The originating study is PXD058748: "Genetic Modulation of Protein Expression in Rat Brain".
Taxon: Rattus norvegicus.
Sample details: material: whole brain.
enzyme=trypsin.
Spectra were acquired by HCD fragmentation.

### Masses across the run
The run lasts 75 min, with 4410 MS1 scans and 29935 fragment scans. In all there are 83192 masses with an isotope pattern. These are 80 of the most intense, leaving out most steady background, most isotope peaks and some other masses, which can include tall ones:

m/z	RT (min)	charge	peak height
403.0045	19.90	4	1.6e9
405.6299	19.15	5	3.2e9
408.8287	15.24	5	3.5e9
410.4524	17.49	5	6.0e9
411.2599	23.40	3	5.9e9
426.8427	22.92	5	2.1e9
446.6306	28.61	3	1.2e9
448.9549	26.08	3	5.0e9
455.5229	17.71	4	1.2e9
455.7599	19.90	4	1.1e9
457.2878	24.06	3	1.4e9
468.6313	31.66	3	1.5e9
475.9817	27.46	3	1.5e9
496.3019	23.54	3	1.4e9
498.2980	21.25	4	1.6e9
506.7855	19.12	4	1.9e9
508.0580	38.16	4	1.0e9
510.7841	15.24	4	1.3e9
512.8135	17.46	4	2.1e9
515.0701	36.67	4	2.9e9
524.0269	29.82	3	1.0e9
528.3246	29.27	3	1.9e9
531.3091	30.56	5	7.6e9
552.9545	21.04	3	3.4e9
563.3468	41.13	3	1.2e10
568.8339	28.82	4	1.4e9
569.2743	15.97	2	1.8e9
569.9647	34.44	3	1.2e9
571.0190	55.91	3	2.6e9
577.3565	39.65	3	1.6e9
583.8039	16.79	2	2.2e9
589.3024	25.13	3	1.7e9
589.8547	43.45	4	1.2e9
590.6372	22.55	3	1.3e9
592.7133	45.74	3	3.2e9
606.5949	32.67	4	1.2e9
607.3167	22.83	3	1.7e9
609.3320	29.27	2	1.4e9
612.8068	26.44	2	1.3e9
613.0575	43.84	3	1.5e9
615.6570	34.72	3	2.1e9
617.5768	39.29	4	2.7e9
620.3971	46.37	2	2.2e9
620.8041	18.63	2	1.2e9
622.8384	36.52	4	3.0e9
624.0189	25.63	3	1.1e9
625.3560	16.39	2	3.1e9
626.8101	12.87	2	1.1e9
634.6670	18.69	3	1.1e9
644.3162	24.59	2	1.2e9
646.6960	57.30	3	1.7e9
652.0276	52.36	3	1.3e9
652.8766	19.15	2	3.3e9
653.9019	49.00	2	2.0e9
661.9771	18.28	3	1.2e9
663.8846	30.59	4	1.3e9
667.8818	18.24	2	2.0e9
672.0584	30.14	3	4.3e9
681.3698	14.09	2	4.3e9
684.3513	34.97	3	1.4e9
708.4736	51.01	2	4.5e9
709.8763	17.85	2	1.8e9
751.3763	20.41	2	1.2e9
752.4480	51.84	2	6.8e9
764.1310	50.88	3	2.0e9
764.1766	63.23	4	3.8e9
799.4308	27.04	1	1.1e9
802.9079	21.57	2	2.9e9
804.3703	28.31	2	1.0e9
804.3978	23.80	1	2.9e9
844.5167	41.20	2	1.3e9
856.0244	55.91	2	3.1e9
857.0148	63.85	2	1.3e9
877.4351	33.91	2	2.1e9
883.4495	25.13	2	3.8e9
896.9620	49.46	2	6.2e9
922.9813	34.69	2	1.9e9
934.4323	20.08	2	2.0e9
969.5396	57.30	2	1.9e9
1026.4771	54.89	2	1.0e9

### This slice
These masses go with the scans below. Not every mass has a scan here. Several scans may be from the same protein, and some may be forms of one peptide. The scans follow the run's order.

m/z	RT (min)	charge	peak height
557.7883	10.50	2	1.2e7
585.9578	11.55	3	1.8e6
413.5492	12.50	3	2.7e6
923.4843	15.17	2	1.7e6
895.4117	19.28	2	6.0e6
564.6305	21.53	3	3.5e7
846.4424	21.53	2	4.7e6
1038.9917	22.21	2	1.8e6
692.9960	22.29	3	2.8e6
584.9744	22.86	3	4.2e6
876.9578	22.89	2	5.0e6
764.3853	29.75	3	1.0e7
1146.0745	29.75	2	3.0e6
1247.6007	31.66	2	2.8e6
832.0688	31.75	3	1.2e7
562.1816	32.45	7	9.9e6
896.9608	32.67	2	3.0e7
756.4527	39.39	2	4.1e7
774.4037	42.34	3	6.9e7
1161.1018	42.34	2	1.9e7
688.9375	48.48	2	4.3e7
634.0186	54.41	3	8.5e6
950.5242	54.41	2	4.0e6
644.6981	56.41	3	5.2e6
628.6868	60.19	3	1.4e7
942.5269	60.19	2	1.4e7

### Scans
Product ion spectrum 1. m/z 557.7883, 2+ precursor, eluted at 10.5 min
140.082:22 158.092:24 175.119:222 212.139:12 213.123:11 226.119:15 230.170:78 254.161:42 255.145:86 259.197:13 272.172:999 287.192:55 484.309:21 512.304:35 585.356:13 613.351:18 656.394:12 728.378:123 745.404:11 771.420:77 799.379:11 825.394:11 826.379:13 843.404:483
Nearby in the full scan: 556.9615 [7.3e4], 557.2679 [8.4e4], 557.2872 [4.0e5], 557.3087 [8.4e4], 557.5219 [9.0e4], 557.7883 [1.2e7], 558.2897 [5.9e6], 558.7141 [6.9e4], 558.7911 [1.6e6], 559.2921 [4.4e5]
Rank 1: [TMT6plex]-GPQTDDPR
Probability correct: 0.99
Other possibilities: n/a
From: Protein kinase C gamma type (Prkcg, P63319)
Peaks accounted for: 158.092 is y1-NH3 | 175.119 is y1 | 226.119 is int(PQ) | 230.170 is cleaved tag | 254.161 is y2-H2O | 255.145 is y2-NH3 | 259.197 is a1 | 272.172 is y2 | 287.192 is b1 | 484.309 is a3 | 512.304 is b3 | 585.356 is a4 | 613.351 is b4 | 728.378 is b5 | 825.394 is b6-H2O | 826.379 is b6-NH3 | 843.404 is b6

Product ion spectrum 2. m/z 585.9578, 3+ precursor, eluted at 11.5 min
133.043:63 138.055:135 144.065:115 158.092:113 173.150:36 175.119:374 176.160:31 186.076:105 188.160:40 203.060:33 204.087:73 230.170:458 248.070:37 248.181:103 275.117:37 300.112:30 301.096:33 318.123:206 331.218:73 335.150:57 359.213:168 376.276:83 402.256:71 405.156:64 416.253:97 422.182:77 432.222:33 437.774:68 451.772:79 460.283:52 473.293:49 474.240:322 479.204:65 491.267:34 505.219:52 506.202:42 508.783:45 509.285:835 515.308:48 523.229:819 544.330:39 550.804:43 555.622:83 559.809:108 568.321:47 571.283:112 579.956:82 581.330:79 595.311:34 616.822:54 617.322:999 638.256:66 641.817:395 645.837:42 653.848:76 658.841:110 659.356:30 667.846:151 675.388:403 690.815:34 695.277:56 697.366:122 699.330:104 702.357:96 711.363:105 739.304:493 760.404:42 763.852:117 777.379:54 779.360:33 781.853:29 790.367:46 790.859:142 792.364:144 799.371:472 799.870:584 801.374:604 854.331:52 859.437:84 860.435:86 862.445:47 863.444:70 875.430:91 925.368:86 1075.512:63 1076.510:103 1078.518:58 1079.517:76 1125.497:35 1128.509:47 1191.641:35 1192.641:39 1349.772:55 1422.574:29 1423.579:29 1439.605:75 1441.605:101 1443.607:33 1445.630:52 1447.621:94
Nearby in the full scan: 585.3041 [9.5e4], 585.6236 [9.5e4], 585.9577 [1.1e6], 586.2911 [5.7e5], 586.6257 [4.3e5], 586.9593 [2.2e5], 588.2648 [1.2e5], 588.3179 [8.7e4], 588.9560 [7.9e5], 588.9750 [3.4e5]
Rank 1: [TMT6plex]-EDK[TMT6plex]ADTDTSC[Carbamidomethyl]R
Probability correct: 0.99
Other possibilities: n/a
From: IQ motif and SEC7 domain-containing protein 1 (Iqsec1, A0A0G2JUG7)
Peaks accounted for: 133.043 is imm. C(cam) | 158.092 is y1-NH3 | 175.119 is y1 | 230.170 is cleaved tag | 248.070 is int(SC[Carbamidomethyl]) | 318.123 is y2-NH3 | 331.218 is a1 | 335.150 is y2 | 359.213 is b1 | 405.156 is y3-NH3 | 416.253 is b3^2+ | 422.182 is y3 | 451.772 is b4^2+ | 473.293 is int(DK[TMT6plex]) | 474.240 is b2 | 505.219 is y4-H2O | 506.202 is y4-NH3 | 509.285 is b5^2+ | 523.229 is y4 | 544.330 is int(DK[TMT6plex]A) | 550.804 is b6-H2O^2+ | 559.809 is b6^2+ | 579.956 is precursor-H2O^3+ | 617.322 is b7^2+ | 638.256 is y5 | 641.817 is y9^2+ | 658.841 is b8-H2O^2+ | 659.356 is int(DK[TMT6plex]AD) | 667.846 is b8^2+ | 690.815 is y10-NH3^2+ | 699.330 is y10^2+ | 702.357 is b9-H2O^2+ | 711.363 is b9^2+ | 739.304 is y6 | 854.331 is y7 | 925.368 is y8

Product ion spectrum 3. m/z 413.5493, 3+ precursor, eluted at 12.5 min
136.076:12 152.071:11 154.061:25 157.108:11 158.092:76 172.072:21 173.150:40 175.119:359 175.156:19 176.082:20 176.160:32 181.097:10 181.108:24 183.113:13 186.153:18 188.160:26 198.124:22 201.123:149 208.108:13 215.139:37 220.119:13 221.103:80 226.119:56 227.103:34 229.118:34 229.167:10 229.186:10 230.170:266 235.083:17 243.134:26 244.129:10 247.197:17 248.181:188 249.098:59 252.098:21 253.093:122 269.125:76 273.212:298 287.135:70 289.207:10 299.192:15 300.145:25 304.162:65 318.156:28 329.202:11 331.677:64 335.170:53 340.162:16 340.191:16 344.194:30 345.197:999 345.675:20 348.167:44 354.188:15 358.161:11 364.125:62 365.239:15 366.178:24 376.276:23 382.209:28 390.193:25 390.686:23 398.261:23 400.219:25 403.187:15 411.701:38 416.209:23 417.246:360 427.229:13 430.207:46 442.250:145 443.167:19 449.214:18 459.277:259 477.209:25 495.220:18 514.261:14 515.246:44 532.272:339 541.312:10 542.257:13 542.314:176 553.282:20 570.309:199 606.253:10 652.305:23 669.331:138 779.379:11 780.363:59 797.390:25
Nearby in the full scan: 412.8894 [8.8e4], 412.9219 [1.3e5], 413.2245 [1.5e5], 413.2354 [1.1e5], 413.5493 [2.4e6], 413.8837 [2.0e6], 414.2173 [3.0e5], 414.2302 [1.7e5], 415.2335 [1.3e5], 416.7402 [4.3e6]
Rank 1: [TMT6plex]-DPQHDLER
Probability correct: 0.99
Other possibilities: n/a
From: Cytochrome b-c1 complex subunit Rieske, mitochondrial (Uqcrfs1, P20788)
Peaks accounted for: 157.108 is y1-H2O | 158.092 is y1-NH3 | 175.119 is y1 | 198.124 is int(PQ-CO) | 201.123 is int(DL-CO) | 215.139 is int(LE-CO) | 226.119 is int(PQ) | 229.118 is int(DL) | 230.170 is cleaved tag | 243.134 is int(LE) | 253.093 is int(HD) | 287.135 is y2-NH3 | 304.162 is y2 | 335.170 is y5^2+ | 345.197 is b1 | 345.675 is b4-NH3^2+ | 354.188 is b4^2+ | 358.161 is int(DLE) | 366.178 is int(HDL) | 390.193 is y6-H2O^2+ | 390.686 is y6-NH3^2+ | 400.219 is y3-NH3 | 403.187 is b5-NH3^2+ | 411.701 is b5^2+ | 417.246 is y3 | 442.250 is b2 | 495.220 is int(HDLE) | 514.261 is y4-H2O | 515.246 is y4-NH3 | 532.272 is y4 | 542.314 is a3 | 553.282 is b3-NH3 | 570.309 is b3 | 652.305 is y5-NH3 | 669.331 is y5 | 779.379 is y6-H2O | 780.363 is y6-NH3 | 797.390 is y6

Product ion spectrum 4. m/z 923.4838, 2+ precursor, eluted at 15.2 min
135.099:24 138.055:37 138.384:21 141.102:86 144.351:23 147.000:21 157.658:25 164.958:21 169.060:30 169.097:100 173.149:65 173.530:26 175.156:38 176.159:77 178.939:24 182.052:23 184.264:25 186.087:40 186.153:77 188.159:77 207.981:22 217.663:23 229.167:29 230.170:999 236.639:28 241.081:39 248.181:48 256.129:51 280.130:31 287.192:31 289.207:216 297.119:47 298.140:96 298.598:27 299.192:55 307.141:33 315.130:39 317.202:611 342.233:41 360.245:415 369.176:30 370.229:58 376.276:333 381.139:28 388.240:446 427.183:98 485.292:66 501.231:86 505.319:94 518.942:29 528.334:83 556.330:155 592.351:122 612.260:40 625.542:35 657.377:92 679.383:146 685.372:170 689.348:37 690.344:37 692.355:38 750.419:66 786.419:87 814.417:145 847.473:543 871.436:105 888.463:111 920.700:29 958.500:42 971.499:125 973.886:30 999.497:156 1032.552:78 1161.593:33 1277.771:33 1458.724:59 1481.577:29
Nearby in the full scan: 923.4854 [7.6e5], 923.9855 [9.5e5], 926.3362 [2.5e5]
Rank 1: [TMT6plex]-SAPAEEGQPASSEK[TMT6plex]
Probability correct: 0.99
Other possibilities: n/a
From: Spermatogenesis associated, serine-rich 2 (Spats2, A0A8I6ANK6)
Peaks accounted for: 141.102 is int(AP-CO) | 169.097 is int(AP) | 186.087 is int(GQ) | 230.170 is cleaved tag | 256.129 is int(PAS) | 280.130 is int(PAE-H2O) | 289.207 is a1 | 297.119 is int(EGQ-H2O) | 298.140 is int(PAE) | 315.130 is int(EGQ) | 317.202 is b1 | 360.245 is a2 | 369.176 is int(APAE) | 370.229 is b2-H2O | 376.276 is y1 | 388.240 is b2 | 427.183 is int(PAEE) | 485.292 is b3 | 505.319 is y2 | 528.334 is a4 | 556.330 is b4 | 592.351 is y3 | 612.260 is int(PAEEGQ) | 657.377 is a5 | 679.383 is y4 | 685.372 is b5 | 750.419 is y5 | 786.419 is a6 | 814.417 is b6 | 847.473 is y6 | 871.436 is b7 | 958.500 is y7-NH3 | 971.499 is a8 | 999.497 is b8 | 1032.552 is y8 | 1161.593 is y9 | 1458.724 is y12

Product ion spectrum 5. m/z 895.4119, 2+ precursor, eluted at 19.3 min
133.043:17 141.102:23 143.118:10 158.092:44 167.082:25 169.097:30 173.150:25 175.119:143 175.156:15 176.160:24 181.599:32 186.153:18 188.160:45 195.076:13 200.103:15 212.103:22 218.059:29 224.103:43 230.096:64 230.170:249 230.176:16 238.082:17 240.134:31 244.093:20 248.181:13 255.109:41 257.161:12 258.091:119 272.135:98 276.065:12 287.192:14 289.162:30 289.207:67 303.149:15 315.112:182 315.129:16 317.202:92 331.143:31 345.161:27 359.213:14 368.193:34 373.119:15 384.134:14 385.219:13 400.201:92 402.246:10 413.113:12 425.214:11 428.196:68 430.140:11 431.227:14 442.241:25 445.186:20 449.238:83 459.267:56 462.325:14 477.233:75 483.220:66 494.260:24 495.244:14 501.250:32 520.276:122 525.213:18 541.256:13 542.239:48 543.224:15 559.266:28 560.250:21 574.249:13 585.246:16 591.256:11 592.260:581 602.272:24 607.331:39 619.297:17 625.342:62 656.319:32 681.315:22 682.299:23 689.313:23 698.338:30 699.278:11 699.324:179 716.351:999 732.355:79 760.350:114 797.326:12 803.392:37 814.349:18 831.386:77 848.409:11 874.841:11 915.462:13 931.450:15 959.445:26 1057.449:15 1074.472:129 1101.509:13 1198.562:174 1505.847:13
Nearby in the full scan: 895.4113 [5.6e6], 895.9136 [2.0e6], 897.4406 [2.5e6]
Rank 1: [TMT6plex]-SC[Carbamidomethyl]DPAAQDPC[Carbamidomethyl]GLNR
Probability correct: 0.99
Other possibilities: n/a
From: Exportin-5 (Xpo5, A0A8I6AKL8)
Peaks accounted for: 133.043 is imm. C(cam) | 141.102 is int(PA-CO) | 158.092 is y1-NH3 | 169.097 is int(PA) | 175.119 is y1 | 200.103 is int(AQ) | 218.059 is int(C[Carbamidomethyl]G) | 230.096 is int(PC[Carbamidomethyl]-CO) | 230.170 is cleaved tag | 240.134 is int(PAA) | 244.093 is int(QD) | 258.091 is int(PC[Carbamidomethyl]) | 272.135 is y2-NH3 | 276.065 is int(C[Carbamidomethyl]D) | 289.162 is y2 | 289.207 is a1 | 315.112 is int(PC[Carbamidomethyl]G) | 315.129 is int(AQD) | 317.202 is b1 | 331.143 is int(C[Carbamidomethyl]GL) | 368.193 is int(PAAQ) | 373.119 is int(C[Carbamidomethyl]DP) | 385.219 is y3-NH3 | 402.246 is y3 | 428.196 is int(PC[Carbamidomethyl]GL) | 430.140 is int(DPC[Carbamidomethyl]G) | 442.241 is y4-NH3 | 445.186 is int(C[Carbamidomethyl]GLN) | 449.238 is a2 | 459.267 is y4 | 477.233 is b2 | 483.220 is int(PAAQD) | 542.239 is int(PC[Carbamidomethyl]GLN) | 574.249 is b3-H2O | 592.260 is b3 | 602.272 is y5-NH3 | 619.297 is y5 | 689.313 is b4 | 699.324 is y6-NH3 | 716.351 is y6 | 732.355 is a5 | 760.350 is b5 | 803.392 is a6 | 814.349 is y7-NH3 | 831.386 is b6 | 931.450 is a7 | 959.445 is b7 | 1057.449 is b8-NH3 | 1074.472 is b8 | 1101.509 is y10 | 1198.562 is y11

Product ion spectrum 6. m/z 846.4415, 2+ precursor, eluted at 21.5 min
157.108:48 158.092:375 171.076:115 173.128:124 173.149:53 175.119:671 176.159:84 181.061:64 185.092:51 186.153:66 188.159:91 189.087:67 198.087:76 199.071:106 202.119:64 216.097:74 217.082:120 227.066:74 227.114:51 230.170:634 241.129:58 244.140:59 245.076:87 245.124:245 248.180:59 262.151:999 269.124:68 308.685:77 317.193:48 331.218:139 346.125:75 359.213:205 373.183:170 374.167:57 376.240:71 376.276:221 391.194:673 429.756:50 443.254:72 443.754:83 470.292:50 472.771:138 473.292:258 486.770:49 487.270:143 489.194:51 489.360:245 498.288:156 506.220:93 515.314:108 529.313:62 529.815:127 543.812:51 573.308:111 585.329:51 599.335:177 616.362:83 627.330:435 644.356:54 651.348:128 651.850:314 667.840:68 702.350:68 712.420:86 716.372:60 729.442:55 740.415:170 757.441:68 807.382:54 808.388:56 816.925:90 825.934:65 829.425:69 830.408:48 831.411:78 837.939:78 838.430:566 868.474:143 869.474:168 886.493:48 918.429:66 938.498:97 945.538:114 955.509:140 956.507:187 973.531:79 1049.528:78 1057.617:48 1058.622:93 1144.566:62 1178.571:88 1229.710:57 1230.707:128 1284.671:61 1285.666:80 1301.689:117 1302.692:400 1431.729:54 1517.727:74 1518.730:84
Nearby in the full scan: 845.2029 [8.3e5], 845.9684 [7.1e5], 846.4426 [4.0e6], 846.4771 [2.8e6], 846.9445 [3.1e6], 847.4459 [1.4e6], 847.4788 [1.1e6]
Rank 1: [TMT6plex]-EREIQSITDESR
Probability correct: 0.99
Other possibilities: n/a
From: Solute carrier family 12 member 5 (Slc12a5, Q63633)
Peaks accounted for: 157.108 is y1-H2O | 158.092 is y1-NH3 | 175.119 is y1 | 189.087 is int(TD-CO) | 198.087 is int(QS-H2O) | 199.071 is int(TD-H2O) | 216.097 is int(QS) | 217.082 is int(TD) | 227.066 is int(DE-H2O) | 230.170 is cleaved tag | 244.140 is y2-H2O | 245.076 is int(DE) | 245.124 is y2-NH3 | 262.151 is y2 | 331.218 is a1 | 346.125 is int(TDE) | 359.213 is b1 | 373.183 is y3-H2O | 374.167 is y3-NH3 | 391.194 is y3 | 486.770 is b6^2+ | 489.194 is y4-NH3 | 498.288 is b2-NH3 | 506.220 is y4 | 515.314 is b2 | 616.362 is a3 | 627.330 is b3-NH3 | 644.356 is b3 | 651.348 is b9^2+ | 729.442 is a4 | 740.415 is b4-NH3 | 757.441 is b4 | 807.382 is y7 | 808.388 is y7 isotope | 868.474 is b5-NH3 | 955.509 is b6-NH3 | 1284.671 is b9-NH3 | 1285.666 is b9-NH3 isotope | 1301.689 is b9

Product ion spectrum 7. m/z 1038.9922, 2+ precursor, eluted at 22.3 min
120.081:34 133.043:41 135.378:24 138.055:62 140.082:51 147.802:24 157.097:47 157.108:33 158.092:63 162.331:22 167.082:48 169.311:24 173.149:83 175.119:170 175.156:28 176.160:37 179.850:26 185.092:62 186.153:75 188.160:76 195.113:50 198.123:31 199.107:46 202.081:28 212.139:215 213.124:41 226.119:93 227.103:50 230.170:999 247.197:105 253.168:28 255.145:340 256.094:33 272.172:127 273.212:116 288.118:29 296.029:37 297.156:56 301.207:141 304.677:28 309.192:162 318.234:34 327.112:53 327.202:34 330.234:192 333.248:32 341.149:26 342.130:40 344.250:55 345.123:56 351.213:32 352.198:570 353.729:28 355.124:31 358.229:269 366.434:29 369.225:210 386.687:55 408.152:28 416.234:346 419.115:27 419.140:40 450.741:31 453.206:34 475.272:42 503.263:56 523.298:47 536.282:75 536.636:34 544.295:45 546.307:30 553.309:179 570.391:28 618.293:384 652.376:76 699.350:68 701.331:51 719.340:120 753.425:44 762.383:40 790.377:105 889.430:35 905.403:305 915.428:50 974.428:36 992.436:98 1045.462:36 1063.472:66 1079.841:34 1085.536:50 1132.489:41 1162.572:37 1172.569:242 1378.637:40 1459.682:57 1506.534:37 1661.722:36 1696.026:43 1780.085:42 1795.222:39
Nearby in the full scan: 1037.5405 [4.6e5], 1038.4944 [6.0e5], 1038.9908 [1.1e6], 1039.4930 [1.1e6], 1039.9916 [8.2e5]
Rank 1: [TMT6plex]-ADSDTADSAC[Carbamidomethyl]TTVPSPPR
Probability correct: 0.99
Other possibilities: n/a
From: Ephrin type-B receptor 3 (Ephb3, A6JS76)
Peaks accounted for: 133.043 is imm. C(cam) | 157.097 is int(PS-CO) | 157.108 is y1-H2O | 158.092 is y1-NH3 | 167.082 is int(PS-H2O) | 175.119 is y1 | 185.092 is int(PS) | 195.113 is int(PP) | 230.170 is cleaved tag | 255.145 is y2-NH3 | 272.172 is y2 | 273.212 is a1 | 288.118 is int(DTA) | 301.207 is b1 | 351.213 is y3-H2O | 352.198 is y3-NH3 | 369.225 is y3 | 416.234 is b2 | 419.140 is int(DSDT) | 475.272 is a3 | 503.263 is b3 | 536.282 is y5-NH3 | 553.309 is y5 | 618.293 is b4 | 652.376 is y6 | 701.331 is b5-H2O | 719.340 is b5 | 753.425 is y7 | 762.383 is a6 | 790.377 is b6 | 905.403 is b7 | 974.428 is b8-H2O | 992.436 is b8 | 1045.462 is b9-H2O | 1063.472 is b9 | 1085.536 is y10 | 1172.569 is y11 | 1459.682 is y14

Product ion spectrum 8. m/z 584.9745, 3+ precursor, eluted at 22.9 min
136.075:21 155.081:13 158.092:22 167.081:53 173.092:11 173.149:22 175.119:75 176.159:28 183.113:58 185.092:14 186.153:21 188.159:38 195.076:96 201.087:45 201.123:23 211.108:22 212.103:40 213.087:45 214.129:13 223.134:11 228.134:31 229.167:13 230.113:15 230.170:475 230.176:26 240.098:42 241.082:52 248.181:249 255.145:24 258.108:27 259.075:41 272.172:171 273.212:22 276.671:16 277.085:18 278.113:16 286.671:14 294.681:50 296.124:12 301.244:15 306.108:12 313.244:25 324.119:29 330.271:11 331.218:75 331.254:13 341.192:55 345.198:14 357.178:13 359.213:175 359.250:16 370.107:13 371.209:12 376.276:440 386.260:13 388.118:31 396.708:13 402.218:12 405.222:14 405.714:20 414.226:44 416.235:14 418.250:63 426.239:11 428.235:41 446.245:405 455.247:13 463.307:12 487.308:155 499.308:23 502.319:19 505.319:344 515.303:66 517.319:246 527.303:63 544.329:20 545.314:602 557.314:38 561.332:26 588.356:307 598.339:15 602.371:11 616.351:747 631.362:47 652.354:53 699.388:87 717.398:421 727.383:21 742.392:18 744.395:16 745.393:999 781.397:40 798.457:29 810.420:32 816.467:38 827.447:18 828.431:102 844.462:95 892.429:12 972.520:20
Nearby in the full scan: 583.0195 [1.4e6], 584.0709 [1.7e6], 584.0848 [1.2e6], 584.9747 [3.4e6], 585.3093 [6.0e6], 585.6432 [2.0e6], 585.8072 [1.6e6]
Rank 1: [TMT6plex]-ESVAEVQEM[Oxidation]EK[TMT6plex]
Probability correct: 0.99
Other possibilities: n/a
From: IQ motif and SEC7 domain-containing protein 1 (Iqsec1, A0A0G2JUG7)
Peaks accounted for: 173.092 is int(AE-CO) | 201.087 is int(AE) | 228.134 is int(VQ) | 230.113 is int(QE-CO) | 230.170 is cleaved tag | 240.098 is int(QE-H2O) | 258.108 is int(QE) | 259.075 is int(EM[Oxidation]-H2O) | 277.085 is int(EM[Oxidation]) | 331.218 is a1 | 357.178 is int(EVQ) | 359.213 is b1 | 359.250 is y1-NH3 | 376.276 is y1 | 418.250 is a2 | 428.235 is b2-H2O | 446.245 is b2 | 487.308 is y2-H2O | 505.319 is y2 | 517.319 is a3 | 527.303 is b3-H2O | 545.314 is b3 | 588.356 is a4 | 598.339 is b4-H2O | 616.351 is b4 | 652.354 is y3 | 717.398 is a5 | 727.383 is b5-H2O | 745.393 is b5 | 781.397 is y4 | 816.467 is a6 | 844.462 is b6 | 892.429 is y5-NH3 | 972.520 is b7

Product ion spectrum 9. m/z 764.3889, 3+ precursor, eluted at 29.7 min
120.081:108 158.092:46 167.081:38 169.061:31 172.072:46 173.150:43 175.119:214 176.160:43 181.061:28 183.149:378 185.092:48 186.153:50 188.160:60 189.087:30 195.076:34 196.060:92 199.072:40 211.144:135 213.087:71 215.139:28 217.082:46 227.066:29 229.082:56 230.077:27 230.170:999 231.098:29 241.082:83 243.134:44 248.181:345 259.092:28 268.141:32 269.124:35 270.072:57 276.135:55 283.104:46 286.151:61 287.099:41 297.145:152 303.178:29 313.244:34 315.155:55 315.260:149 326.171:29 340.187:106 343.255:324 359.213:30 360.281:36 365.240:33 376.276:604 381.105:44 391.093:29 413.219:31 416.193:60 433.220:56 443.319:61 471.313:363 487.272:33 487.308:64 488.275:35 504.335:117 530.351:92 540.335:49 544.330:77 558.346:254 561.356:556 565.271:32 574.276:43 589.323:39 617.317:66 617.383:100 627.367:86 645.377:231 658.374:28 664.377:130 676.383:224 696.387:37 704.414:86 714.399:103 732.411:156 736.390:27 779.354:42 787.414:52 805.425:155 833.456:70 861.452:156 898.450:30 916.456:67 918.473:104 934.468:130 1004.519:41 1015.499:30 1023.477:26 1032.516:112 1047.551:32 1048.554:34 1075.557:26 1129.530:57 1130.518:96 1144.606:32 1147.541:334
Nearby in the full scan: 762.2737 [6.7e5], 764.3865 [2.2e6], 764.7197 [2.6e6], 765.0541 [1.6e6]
Rank 1: [TMT6plex]-LQSSSEGNDPLEEDGQK[TMT6plex]
Probability correct: 0.99
Other possibilities: n/a
From: Small ribosomal subunit protein mS23 (Mrps23, D3ZIN7)
Peaks accounted for: 172.072 is int(GN) | 183.149 is int(PL-CO) | 185.092 is int(DP-CO) | 189.087 is int(SE-CO) | 199.072 is int(SE-H2O) | 211.144 is int(PL) | 213.087 is int(DP) | 215.139 is int(LE-CO) | 217.082 is int(SE) | 230.077 is int(ND) | 230.170 is cleaved tag | 231.098 is int(EE-CO) | 241.082 is int(EE-H2O) | 243.134 is int(LE) | 259.092 is int(EE) | 287.099 is int(GND) | 315.260 is a1 | 326.171 is int(DPL) | 340.187 is int(PLE) | 343.255 is b1 | 376.276 is y1 | 443.319 is a2 | 471.313 is b2 | 487.308 is y2-NH3 | 504.335 is y2 | 530.351 is a3 | 540.335 is b3-H2O | 544.330 is y3-NH3 | 558.346 is b3 | 561.356 is y3 | 617.383 is a4 | 627.367 is b4-H2O | 645.377 is b4 | 658.374 is y4-H2O | 676.383 is y4 | 704.414 is a5 | 714.399 is b5-H2O | 732.411 is b5 | 787.414 is y5-H2O | 805.425 is y5 | 833.456 is a6 | 861.452 is b6 | 916.456 is y6-H2O | 918.473 is b7 | 934.468 is y6 | 1004.519 is a8 | 1015.499 is b8-NH3 | 1032.516 is b8 | 1047.551 is y7 | 1048.554 is y7 isotope | 1129.530 is b9-H2O | 1130.518 is b9-NH3 | 1144.606 is y8 | 1147.541 is b9

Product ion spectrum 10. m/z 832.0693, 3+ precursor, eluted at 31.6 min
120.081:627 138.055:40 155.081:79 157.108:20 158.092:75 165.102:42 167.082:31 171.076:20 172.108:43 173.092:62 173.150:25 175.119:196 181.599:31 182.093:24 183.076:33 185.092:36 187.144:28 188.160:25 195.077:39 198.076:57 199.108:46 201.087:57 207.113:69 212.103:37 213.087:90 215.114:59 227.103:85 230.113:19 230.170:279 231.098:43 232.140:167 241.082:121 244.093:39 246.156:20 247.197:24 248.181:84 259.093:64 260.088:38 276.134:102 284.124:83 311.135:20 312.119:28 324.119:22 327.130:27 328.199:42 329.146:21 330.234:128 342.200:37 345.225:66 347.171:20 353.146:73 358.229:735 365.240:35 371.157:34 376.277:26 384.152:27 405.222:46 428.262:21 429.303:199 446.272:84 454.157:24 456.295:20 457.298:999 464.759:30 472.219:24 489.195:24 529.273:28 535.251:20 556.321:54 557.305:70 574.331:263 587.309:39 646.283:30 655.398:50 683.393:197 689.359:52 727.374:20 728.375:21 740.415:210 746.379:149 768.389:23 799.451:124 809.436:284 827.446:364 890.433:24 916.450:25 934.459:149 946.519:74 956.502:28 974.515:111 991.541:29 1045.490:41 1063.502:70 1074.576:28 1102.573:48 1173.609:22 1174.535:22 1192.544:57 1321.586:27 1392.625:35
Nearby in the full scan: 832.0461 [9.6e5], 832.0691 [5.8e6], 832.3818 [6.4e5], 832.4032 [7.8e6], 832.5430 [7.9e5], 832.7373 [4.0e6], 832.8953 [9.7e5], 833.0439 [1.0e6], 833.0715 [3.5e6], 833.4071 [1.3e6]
Rank 1: [TMT6plex]-QVPEGSFQAEEETSGDQTLGR
Probability correct: 0.99
Other possibilities: n/a
From: NADH:ubiquinone oxidoreductase subunit V3 (Ndufv3, G3V644)
Peaks accounted for: 120.081 is imm. F | 157.108 is y1-H2O | 158.092 is y1-NH3 | 173.092 is int(AE-CO) | 175.119 is y1 | 183.076 is int(AE-H2O) | 199.108 is int(PE-CO) | 201.087 is int(AE) | 212.103 is int(QT-H2O) | 213.087 is int(ET-H2O) | 215.114 is y2-NH3 | 227.103 is int(PE) | 230.113 is int(QT) | 230.170 is cleaved tag | 231.098 is int(ET) | 232.140 is y2 | 241.082 is int(EE-H2O) | 244.093 is int(DQ) | 259.093 is int(EE) | 260.088 is int(SGD) | 276.134 is int(FQ) | 284.124 is int(PEG) | 311.135 is int(QAE-H2O) | 328.199 is y3-NH3 | 329.146 is int(QAE) | 330.234 is a1 | 345.225 is y3 | 347.171 is int(FQA) | 358.229 is b1 | 371.157 is int(PEGS) | 428.262 is y4-H2O | 429.303 is a2 | 446.272 is y4 | 457.298 is b2 | 556.321 is y5-H2O | 557.305 is y5-NH3 | 574.331 is y5 | 646.283 is int(PEGSFQ) | 655.398 is a4 | 683.393 is b4 | 689.359 is y6 | 728.375 is y7-H2O | 740.415 is b5 | 746.379 is y7 | 799.451 is a6 | 809.436 is b6-H2O | 827.446 is b6 | 916.450 is y9-H2O | 934.459 is y9 | 946.519 is a7 | 956.502 is b7-H2O | 974.515 is b7 | 1045.490 is y10-H2O | 1063.502 is y10 | 1074.576 is a8 | 1102.573 is b8 | 1173.609 is b9 | 1174.535 is y11-H2O | 1192.544 is y11 | 1321.586 is y12 | 1392.625 is y13

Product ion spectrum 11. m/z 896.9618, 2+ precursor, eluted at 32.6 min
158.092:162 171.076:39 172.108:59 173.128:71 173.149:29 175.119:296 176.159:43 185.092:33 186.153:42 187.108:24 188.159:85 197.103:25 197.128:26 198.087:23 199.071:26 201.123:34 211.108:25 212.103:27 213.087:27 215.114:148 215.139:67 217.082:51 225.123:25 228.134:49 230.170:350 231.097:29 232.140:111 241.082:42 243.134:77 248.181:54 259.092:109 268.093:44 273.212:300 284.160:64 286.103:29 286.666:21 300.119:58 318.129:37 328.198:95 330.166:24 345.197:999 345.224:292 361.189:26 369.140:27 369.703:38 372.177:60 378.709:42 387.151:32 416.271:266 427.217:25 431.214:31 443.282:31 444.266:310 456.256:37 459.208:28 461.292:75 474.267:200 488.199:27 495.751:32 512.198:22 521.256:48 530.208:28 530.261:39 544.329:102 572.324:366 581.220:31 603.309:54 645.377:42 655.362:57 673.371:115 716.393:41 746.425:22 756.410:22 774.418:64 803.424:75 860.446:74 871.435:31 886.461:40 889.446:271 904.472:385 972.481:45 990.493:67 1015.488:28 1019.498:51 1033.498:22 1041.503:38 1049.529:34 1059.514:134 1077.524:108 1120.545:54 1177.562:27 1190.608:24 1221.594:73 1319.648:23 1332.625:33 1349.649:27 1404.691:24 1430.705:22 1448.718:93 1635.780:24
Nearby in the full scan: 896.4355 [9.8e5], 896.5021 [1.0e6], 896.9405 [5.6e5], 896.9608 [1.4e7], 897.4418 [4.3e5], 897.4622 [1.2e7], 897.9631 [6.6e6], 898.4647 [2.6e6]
Rank 1: [TMT6plex]-DVQTTDTSIEELGR
Probability correct: 0.99
Other possibilities: n/a
From: Stomatin-like protein 2, mitochondrial (Stoml2, Q4FZT0)
Peaks accounted for: 158.092 is y1-NH3 | 173.128 is int(SI-CO) | 175.119 is y1 | 199.071 is int(TD-H2O) | 201.123 is int(SI) | 215.114 is y2-NH3 | 215.139 is int(IE-CO) | 217.082 is int(TD) | 225.123 is int(IE-H2O) | 228.134 is int(VQ) | 230.170 is cleaved tag | 231.097 is int(EE-CO) | 232.140 is y2 | 241.082 is int(EE-H2O) | 243.134 is int(IE) | 259.092 is int(EE) | 300.119 is int(TTD-H2O) | 318.129 is int(TTD) | 328.198 is y3-NH3 | 330.166 is int(SIE) | 345.197 is b1 | 345.224 is y3 | 372.177 is int(IEE) | 416.271 is a2 | 431.214 is int(TSIE) | 444.266 is b2 | 456.256 is y4-H2O | 459.208 is int(SIEE) | 474.267 is y4 | 544.329 is a3 | 572.324 is b3 | 603.309 is y5 | 645.377 is a4 | 655.362 is b4-H2O | 673.371 is b4 | 716.393 is y6 | 746.425 is a5 | 756.410 is b5-H2O | 774.418 is b5 | 803.424 is y7 | 871.435 is b6-H2O | 886.461 is y8-H2O | 889.446 is b6 | 904.472 is y8 | 972.481 is b7-H2O | 990.493 is b7 | 1019.498 is y9 | 1049.529 is a8 | 1059.514 is b8-H2O | 1077.524 is b8 | 1120.545 is y10 | 1190.608 is b9 | 1221.594 is y11 | 1319.648 is b10 | 1332.625 is y12-NH3 | 1349.649 is y12

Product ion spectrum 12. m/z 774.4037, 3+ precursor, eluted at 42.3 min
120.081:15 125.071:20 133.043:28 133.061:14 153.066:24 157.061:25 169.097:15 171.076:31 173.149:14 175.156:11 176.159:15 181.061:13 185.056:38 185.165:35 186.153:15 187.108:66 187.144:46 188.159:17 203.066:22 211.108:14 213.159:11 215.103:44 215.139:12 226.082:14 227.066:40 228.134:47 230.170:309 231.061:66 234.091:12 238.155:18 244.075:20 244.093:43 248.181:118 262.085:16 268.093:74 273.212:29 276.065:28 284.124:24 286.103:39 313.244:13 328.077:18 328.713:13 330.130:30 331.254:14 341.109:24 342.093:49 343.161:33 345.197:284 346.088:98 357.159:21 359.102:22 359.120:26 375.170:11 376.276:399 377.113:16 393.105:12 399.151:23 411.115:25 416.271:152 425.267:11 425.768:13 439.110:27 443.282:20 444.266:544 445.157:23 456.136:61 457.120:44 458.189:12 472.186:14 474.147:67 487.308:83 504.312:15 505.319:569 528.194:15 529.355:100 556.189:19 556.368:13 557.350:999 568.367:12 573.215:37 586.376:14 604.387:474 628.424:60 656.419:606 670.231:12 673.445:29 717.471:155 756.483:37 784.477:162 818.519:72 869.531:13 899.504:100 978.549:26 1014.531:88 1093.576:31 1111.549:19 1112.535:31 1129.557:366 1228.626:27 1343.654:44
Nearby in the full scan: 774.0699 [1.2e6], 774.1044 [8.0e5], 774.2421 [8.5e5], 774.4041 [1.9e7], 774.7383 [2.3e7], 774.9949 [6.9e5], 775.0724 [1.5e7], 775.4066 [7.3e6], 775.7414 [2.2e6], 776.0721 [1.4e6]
Rank 1: [TMT6plex]-DVIVQDDDVDC[Carbamidomethyl]TLVEK[TMT6plex]
Probability correct: 0.99
Other possibilities: n/a
From: Protein kinase C gamma type (Prkcg, P63319)
Peaks accounted for: 133.043 is imm. C(cam) | 185.165 is int(VI-CO) | 187.108 is int(DV-CO) | 187.144 is int(TL-CO) | 203.066 is int(DD-CO) | 213.159 is int(VI) | 215.103 is int(DV) | 215.139 is int(TL) | 228.134 is int(VQ) | 230.170 is cleaved tag | 231.061 is int(DD) | 234.091 is int(C[Carbamidomethyl]T-CO) | 244.075 is int(C[Carbamidomethyl]T-H2O) | 244.093 is int(QD) | 262.085 is int(C[Carbamidomethyl]T) | 276.065 is int(DC[Carbamidomethyl]) | 330.130 is int(DDV) | 343.161 is int(VQD) | 345.197 is b1 | 346.088 is int(DDD) | 357.159 is int(C[Carbamidomethyl]TL-H2O) | 359.102 is int(DC[Carbamidomethyl]T-H2O) | 359.120 is int(QDD) | 375.170 is int(C[Carbamidomethyl]TL) | 376.276 is y1 | 377.113 is int(DC[Carbamidomethyl]T) | 416.271 is a2 | 444.266 is b2 | 445.157 is int(DDDV) | 458.189 is int(VQDD) | 474.147 is int(QDDD) | 487.308 is y2-H2O | 505.319 is y2 | 529.355 is a3 | 557.350 is b3 | 586.376 is y3-H2O | 604.387 is y3 | 628.424 is a4 | 656.419 is b4 | 717.471 is y4 | 756.483 is a5 | 784.477 is b5 | 818.519 is y5 | 899.504 is b6 | 978.549 is y6 | 1014.531 is b7 | 1093.576 is y7 | 1111.549 is b8-H2O | 1112.535 is b8-NH3 | 1129.557 is b8 | 1228.626 is b9 | 1343.654 is b10

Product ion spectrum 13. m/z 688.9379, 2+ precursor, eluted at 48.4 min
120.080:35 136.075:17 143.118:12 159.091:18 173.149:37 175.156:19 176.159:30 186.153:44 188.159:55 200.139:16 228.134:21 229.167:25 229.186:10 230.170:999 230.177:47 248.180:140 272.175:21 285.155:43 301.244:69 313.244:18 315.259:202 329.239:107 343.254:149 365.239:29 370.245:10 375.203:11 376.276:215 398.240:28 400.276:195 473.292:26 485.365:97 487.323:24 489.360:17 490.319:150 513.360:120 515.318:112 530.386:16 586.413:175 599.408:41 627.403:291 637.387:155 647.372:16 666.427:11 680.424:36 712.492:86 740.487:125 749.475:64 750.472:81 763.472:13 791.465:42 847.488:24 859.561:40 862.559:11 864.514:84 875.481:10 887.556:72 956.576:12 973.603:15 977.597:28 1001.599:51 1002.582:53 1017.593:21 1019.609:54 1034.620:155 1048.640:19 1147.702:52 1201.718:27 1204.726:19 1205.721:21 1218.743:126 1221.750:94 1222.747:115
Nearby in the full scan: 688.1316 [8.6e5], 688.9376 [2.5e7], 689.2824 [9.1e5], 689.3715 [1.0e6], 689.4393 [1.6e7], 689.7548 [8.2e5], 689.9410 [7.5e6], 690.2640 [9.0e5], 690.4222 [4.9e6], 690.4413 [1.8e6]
Rank 1: [TMT6plex]-IGLNLFNK[TMT6plex]
Probability correct: 0.99
Other possibilities: n/a
From: IQ motif and SEC7 domain-containing protein 1 (Iqsec1, A0A0G2JUG7)
Peaks accounted for: 120.080 is imm. F | 200.139 is int(LN-CO) | 228.134 is int(LN) | 230.170 is cleaved tag | 285.155 is int(GLN) | 315.259 is a1 | 343.254 is b1 | 375.203 is int(NLF) | 376.276 is y1 | 398.240 is int(GLNL) | 400.276 is b2 | 473.292 is y2-NH3 | 485.365 is a3 | 490.319 is y2 | 513.360 is b3 | 599.408 is a4 | 627.403 is b4 | 637.387 is y3 | 680.424 is precursor-NH3^2+ | 712.492 is a5 | 740.487 is b5 | 750.472 is y4 | 847.488 is y5-NH3 | 859.561 is a6 | 864.514 is y5 | 887.556 is b6 | 973.603 is a7 | 977.597 is y6 | 1001.599 is b7 | 1017.593 is y7-NH3 | 1034.620 is y7

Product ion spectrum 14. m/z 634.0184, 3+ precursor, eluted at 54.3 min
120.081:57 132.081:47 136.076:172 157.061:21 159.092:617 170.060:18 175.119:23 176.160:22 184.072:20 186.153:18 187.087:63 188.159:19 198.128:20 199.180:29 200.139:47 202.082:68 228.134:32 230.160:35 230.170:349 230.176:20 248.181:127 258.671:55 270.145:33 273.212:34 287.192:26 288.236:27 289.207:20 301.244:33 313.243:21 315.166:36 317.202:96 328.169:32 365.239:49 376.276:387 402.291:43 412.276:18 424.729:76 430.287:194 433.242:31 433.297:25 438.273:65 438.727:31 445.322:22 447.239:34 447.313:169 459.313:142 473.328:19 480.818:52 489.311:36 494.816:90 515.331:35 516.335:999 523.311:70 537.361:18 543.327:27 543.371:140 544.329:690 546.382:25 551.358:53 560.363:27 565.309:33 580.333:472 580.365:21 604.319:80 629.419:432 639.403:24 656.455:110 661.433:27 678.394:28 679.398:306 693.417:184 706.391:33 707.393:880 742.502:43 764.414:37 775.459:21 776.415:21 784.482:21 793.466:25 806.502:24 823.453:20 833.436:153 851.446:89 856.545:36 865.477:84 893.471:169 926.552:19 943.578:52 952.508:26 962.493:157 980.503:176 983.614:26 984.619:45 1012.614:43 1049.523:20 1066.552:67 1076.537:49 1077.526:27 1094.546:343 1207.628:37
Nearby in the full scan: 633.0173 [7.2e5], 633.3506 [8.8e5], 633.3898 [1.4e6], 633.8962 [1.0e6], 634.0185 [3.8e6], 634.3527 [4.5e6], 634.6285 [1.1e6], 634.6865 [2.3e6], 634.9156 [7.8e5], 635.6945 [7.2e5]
Rank 1: [TMT6plex]-SLNYWSNLLGM[Oxidation]K[TMT6plex]
Probability correct: 0.99
Other possibilities: n/a
From: Glyoxalase domain-containing protein 4 (Glod4, Q5I0D1)
Peaks accounted for: 136.076 is imm. Y | 159.092 is imm. W | 184.072 is int(SN-H2O) | 200.139 is int(LN-CO) | 202.082 is int(SN) | 228.134 is int(LN) | 230.170 is cleaved tag | 289.207 is a1 | 315.166 is int(SNL) | 317.202 is b1 | 376.276 is y1 | 402.291 is a2 | 412.276 is b2-H2O | 430.287 is b2 | 459.313 is y2-CH4SO | 516.335 is a3 | 523.311 is y2 | 544.329 is b3 | 580.333 is y3 | 629.419 is y4-CH4SO | 679.398 is a4 | 693.417 is y4 | 707.393 is b4 | 742.502 is y5-CH4SO | 806.502 is y5 | 856.545 is y6-CH4SO | 865.477 is a5 | 893.471 is b5 | 943.578 is y7-CH4SO | 952.508 is a6 | 962.493 is b6-H2O | 980.503 is b6 | 1066.552 is a7 | 1076.537 is b7-H2O | 1077.526 is b7-NH3 | 1094.546 is b7 | 1207.628 is b8

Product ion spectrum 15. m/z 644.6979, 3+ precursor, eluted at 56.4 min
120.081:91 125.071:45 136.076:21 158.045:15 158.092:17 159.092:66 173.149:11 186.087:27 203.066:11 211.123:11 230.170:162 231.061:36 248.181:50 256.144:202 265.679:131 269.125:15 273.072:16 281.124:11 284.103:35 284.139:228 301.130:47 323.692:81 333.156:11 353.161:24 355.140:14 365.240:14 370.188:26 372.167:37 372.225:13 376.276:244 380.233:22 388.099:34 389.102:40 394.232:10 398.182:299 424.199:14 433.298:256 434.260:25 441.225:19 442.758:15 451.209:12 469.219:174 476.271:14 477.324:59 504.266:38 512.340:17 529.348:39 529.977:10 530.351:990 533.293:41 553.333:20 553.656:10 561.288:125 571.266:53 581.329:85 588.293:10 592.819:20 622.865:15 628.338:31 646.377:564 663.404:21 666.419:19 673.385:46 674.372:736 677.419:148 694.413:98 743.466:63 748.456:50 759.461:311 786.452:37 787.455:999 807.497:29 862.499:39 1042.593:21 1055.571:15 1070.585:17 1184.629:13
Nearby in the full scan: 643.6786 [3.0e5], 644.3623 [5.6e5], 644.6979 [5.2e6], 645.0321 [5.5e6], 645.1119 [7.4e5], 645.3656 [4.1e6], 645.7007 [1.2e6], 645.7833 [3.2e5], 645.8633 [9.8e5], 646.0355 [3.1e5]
Rank 1: not identified

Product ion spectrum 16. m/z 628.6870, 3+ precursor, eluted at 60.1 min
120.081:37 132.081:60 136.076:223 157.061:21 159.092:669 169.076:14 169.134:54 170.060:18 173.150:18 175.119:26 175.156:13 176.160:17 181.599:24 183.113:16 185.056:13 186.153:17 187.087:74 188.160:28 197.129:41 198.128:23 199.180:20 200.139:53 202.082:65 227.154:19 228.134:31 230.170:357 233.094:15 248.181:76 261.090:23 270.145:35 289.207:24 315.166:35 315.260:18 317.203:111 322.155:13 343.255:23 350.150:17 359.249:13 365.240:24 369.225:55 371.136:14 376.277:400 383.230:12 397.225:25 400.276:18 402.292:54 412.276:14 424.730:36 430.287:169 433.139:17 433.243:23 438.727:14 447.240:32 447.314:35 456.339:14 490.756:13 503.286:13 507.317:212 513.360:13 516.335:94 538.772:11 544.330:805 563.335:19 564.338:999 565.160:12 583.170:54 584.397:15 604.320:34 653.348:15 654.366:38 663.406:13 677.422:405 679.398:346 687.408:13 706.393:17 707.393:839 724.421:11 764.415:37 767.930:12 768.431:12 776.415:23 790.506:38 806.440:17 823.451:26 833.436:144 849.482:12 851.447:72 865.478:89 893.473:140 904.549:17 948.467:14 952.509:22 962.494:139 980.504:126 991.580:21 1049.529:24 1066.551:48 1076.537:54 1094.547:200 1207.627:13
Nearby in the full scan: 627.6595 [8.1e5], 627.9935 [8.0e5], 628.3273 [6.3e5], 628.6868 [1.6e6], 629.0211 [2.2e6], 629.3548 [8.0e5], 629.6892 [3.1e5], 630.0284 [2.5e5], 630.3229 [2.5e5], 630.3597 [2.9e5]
Compared with scan 14, this peptide measures about 15.99 Da lighter. Shared peaks include that scan's b2, b3, b4, b5, b6, b7, b8 and y1. Moved by the same mass: scan 14's y2 to 507.317, y3 to 564.338, y4 to 677.422, y5 to 790.506.
Rank 1: [TMT6plex]-SLNYWSNLLGMK[TMT6plex]
Probability correct: 0.99
Other possibilities: n/a
From: Glyoxalase domain-containing protein 4 (Glod4, Q5I0D1)
Peaks accounted for: 136.076 is imm. Y | 159.092 is imm. W | 200.139 is int(LN-CO) | 202.082 is int(SN) | 228.134 is int(LN) | 230.170 is cleaved tag | 289.207 is a1 | 315.166 is int(SNL) | 317.203 is b1 | 322.155 is int(YW-CO) | 350.150 is int(YW) | 359.249 is y1-NH3 | 376.277 is y1 | 402.292 is a2 | 412.276 is b2-H2O | 430.287 is b2 | 507.317 is y2 | 516.335 is a3 | 544.330 is b3 | 564.338 is y3 | 677.422 is y4 | 679.398 is a4 | 707.393 is b4 | 790.506 is y5 | 865.478 is a5 | 893.473 is b5 | 904.549 is y6 | 952.509 is a6 | 962.494 is b6-H2O | 980.504 is b6 | 991.580 is y7 | 1066.551 is a7 | 1076.537 is b7-H2O | 1094.547 is b7 | 1207.627 is b8

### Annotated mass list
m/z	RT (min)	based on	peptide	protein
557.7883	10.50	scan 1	[TMT6plex]-GPQTDDPR	Prkcg
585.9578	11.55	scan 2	[TMT6plex]-EDK[TMT6plex]ADTDTSC[Carbamidomethyl]R	Iqsec1
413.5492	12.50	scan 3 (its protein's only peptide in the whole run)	[TMT6plex]-DPQHDLER	Uqcrfs1 (rests on one peptide)
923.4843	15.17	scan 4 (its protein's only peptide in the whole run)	[TMT6plex]-SAPAEEGQPASSEK[TMT6plex]	Spats2 (rests on one peptide)
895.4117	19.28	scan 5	[TMT6plex]-SC[Carbamidomethyl]DPAAQDPC[Carbamidomethyl]GLNR	Xpo5
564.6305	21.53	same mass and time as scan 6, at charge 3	[TMT6plex]-EREIQSITDESR	Slc12a5
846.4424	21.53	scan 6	[TMT6plex]-EREIQSITDESR	Slc12a5
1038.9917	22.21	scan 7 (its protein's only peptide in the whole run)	[TMT6plex]-ADSDTADSAC[Carbamidomethyl]TTVPSPPR	Ephb3 (rests on one peptide)
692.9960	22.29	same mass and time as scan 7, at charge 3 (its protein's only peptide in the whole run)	[TMT6plex]-ADSDTADSAC[Carbamidomethyl]TTVPSPPR	Ephb3 (rests on one peptide)
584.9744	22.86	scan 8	[TMT6plex]-ESVAEVQEM[Oxidation]EK[TMT6plex]	Iqsec1
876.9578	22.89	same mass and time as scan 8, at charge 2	[TMT6plex]-ESVAEVQEM[Oxidation]EK[TMT6plex]	Iqsec1
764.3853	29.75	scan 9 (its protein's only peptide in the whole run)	[TMT6plex]-LQSSSEGNDPLEEDGQK[TMT6plex]	Mrps23 (rests on one peptide)
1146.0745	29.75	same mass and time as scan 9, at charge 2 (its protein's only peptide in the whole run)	[TMT6plex]-LQSSSEGNDPLEEDGQK[TMT6plex]	Mrps23 (rests on one peptide)
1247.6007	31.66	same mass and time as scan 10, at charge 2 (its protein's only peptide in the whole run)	[TMT6plex]-QVPEGSFQAEEETSGDQTLGR	Ndufv3 (rests on one peptide)
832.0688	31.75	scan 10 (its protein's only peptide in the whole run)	[TMT6plex]-QVPEGSFQAEEETSGDQTLGR	Ndufv3 (rests on one peptide)
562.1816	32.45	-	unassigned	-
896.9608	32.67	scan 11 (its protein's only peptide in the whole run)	[TMT6plex]-DVQTTDTSIEELGR	Stoml2 (rests on one peptide)
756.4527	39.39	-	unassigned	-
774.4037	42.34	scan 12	[TMT6plex]-DVIVQDDDVDC[Carbamidomethyl]TLVEK[TMT6plex]	Prkcg
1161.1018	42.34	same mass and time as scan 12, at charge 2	[TMT6plex]-DVIVQDDDVDC[Carbamidomethyl]TLVEK[TMT6plex]	Prkcg
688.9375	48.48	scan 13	[TMT6plex]-IGLNLFNK[TMT6plex]	Iqsec1
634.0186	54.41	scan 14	[TMT6plex]-SLNYWSNLLGM[Oxidation]K[TMT6plex]	Glod4
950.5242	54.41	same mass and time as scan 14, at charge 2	[TMT6plex]-SLNYWSNLLGM[Oxidation]K[TMT6plex]	Glod4
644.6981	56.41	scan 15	unassigned	-
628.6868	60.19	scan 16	[TMT6plex]-SLNYWSNLLGMK[TMT6plex]	Glod4
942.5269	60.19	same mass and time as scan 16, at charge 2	[TMT6plex]-SLNYWSNLLGMK[TMT6plex]	Glod4

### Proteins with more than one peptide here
- Scans 1 and 12: 2 peptides of Protein kinase C gamma type (Prkcg, P63319). These scans cover residues 91-98 and 385-400 of its 697 residues.
- Scans 2, 8 and 13: 3 peptides of IQ motif and SEC7 domain-containing protein 1 (Iqsec1, A0A0G2JUG7). These scans cover residues 349-359, 529-536 and 858-868 of its 962 residues.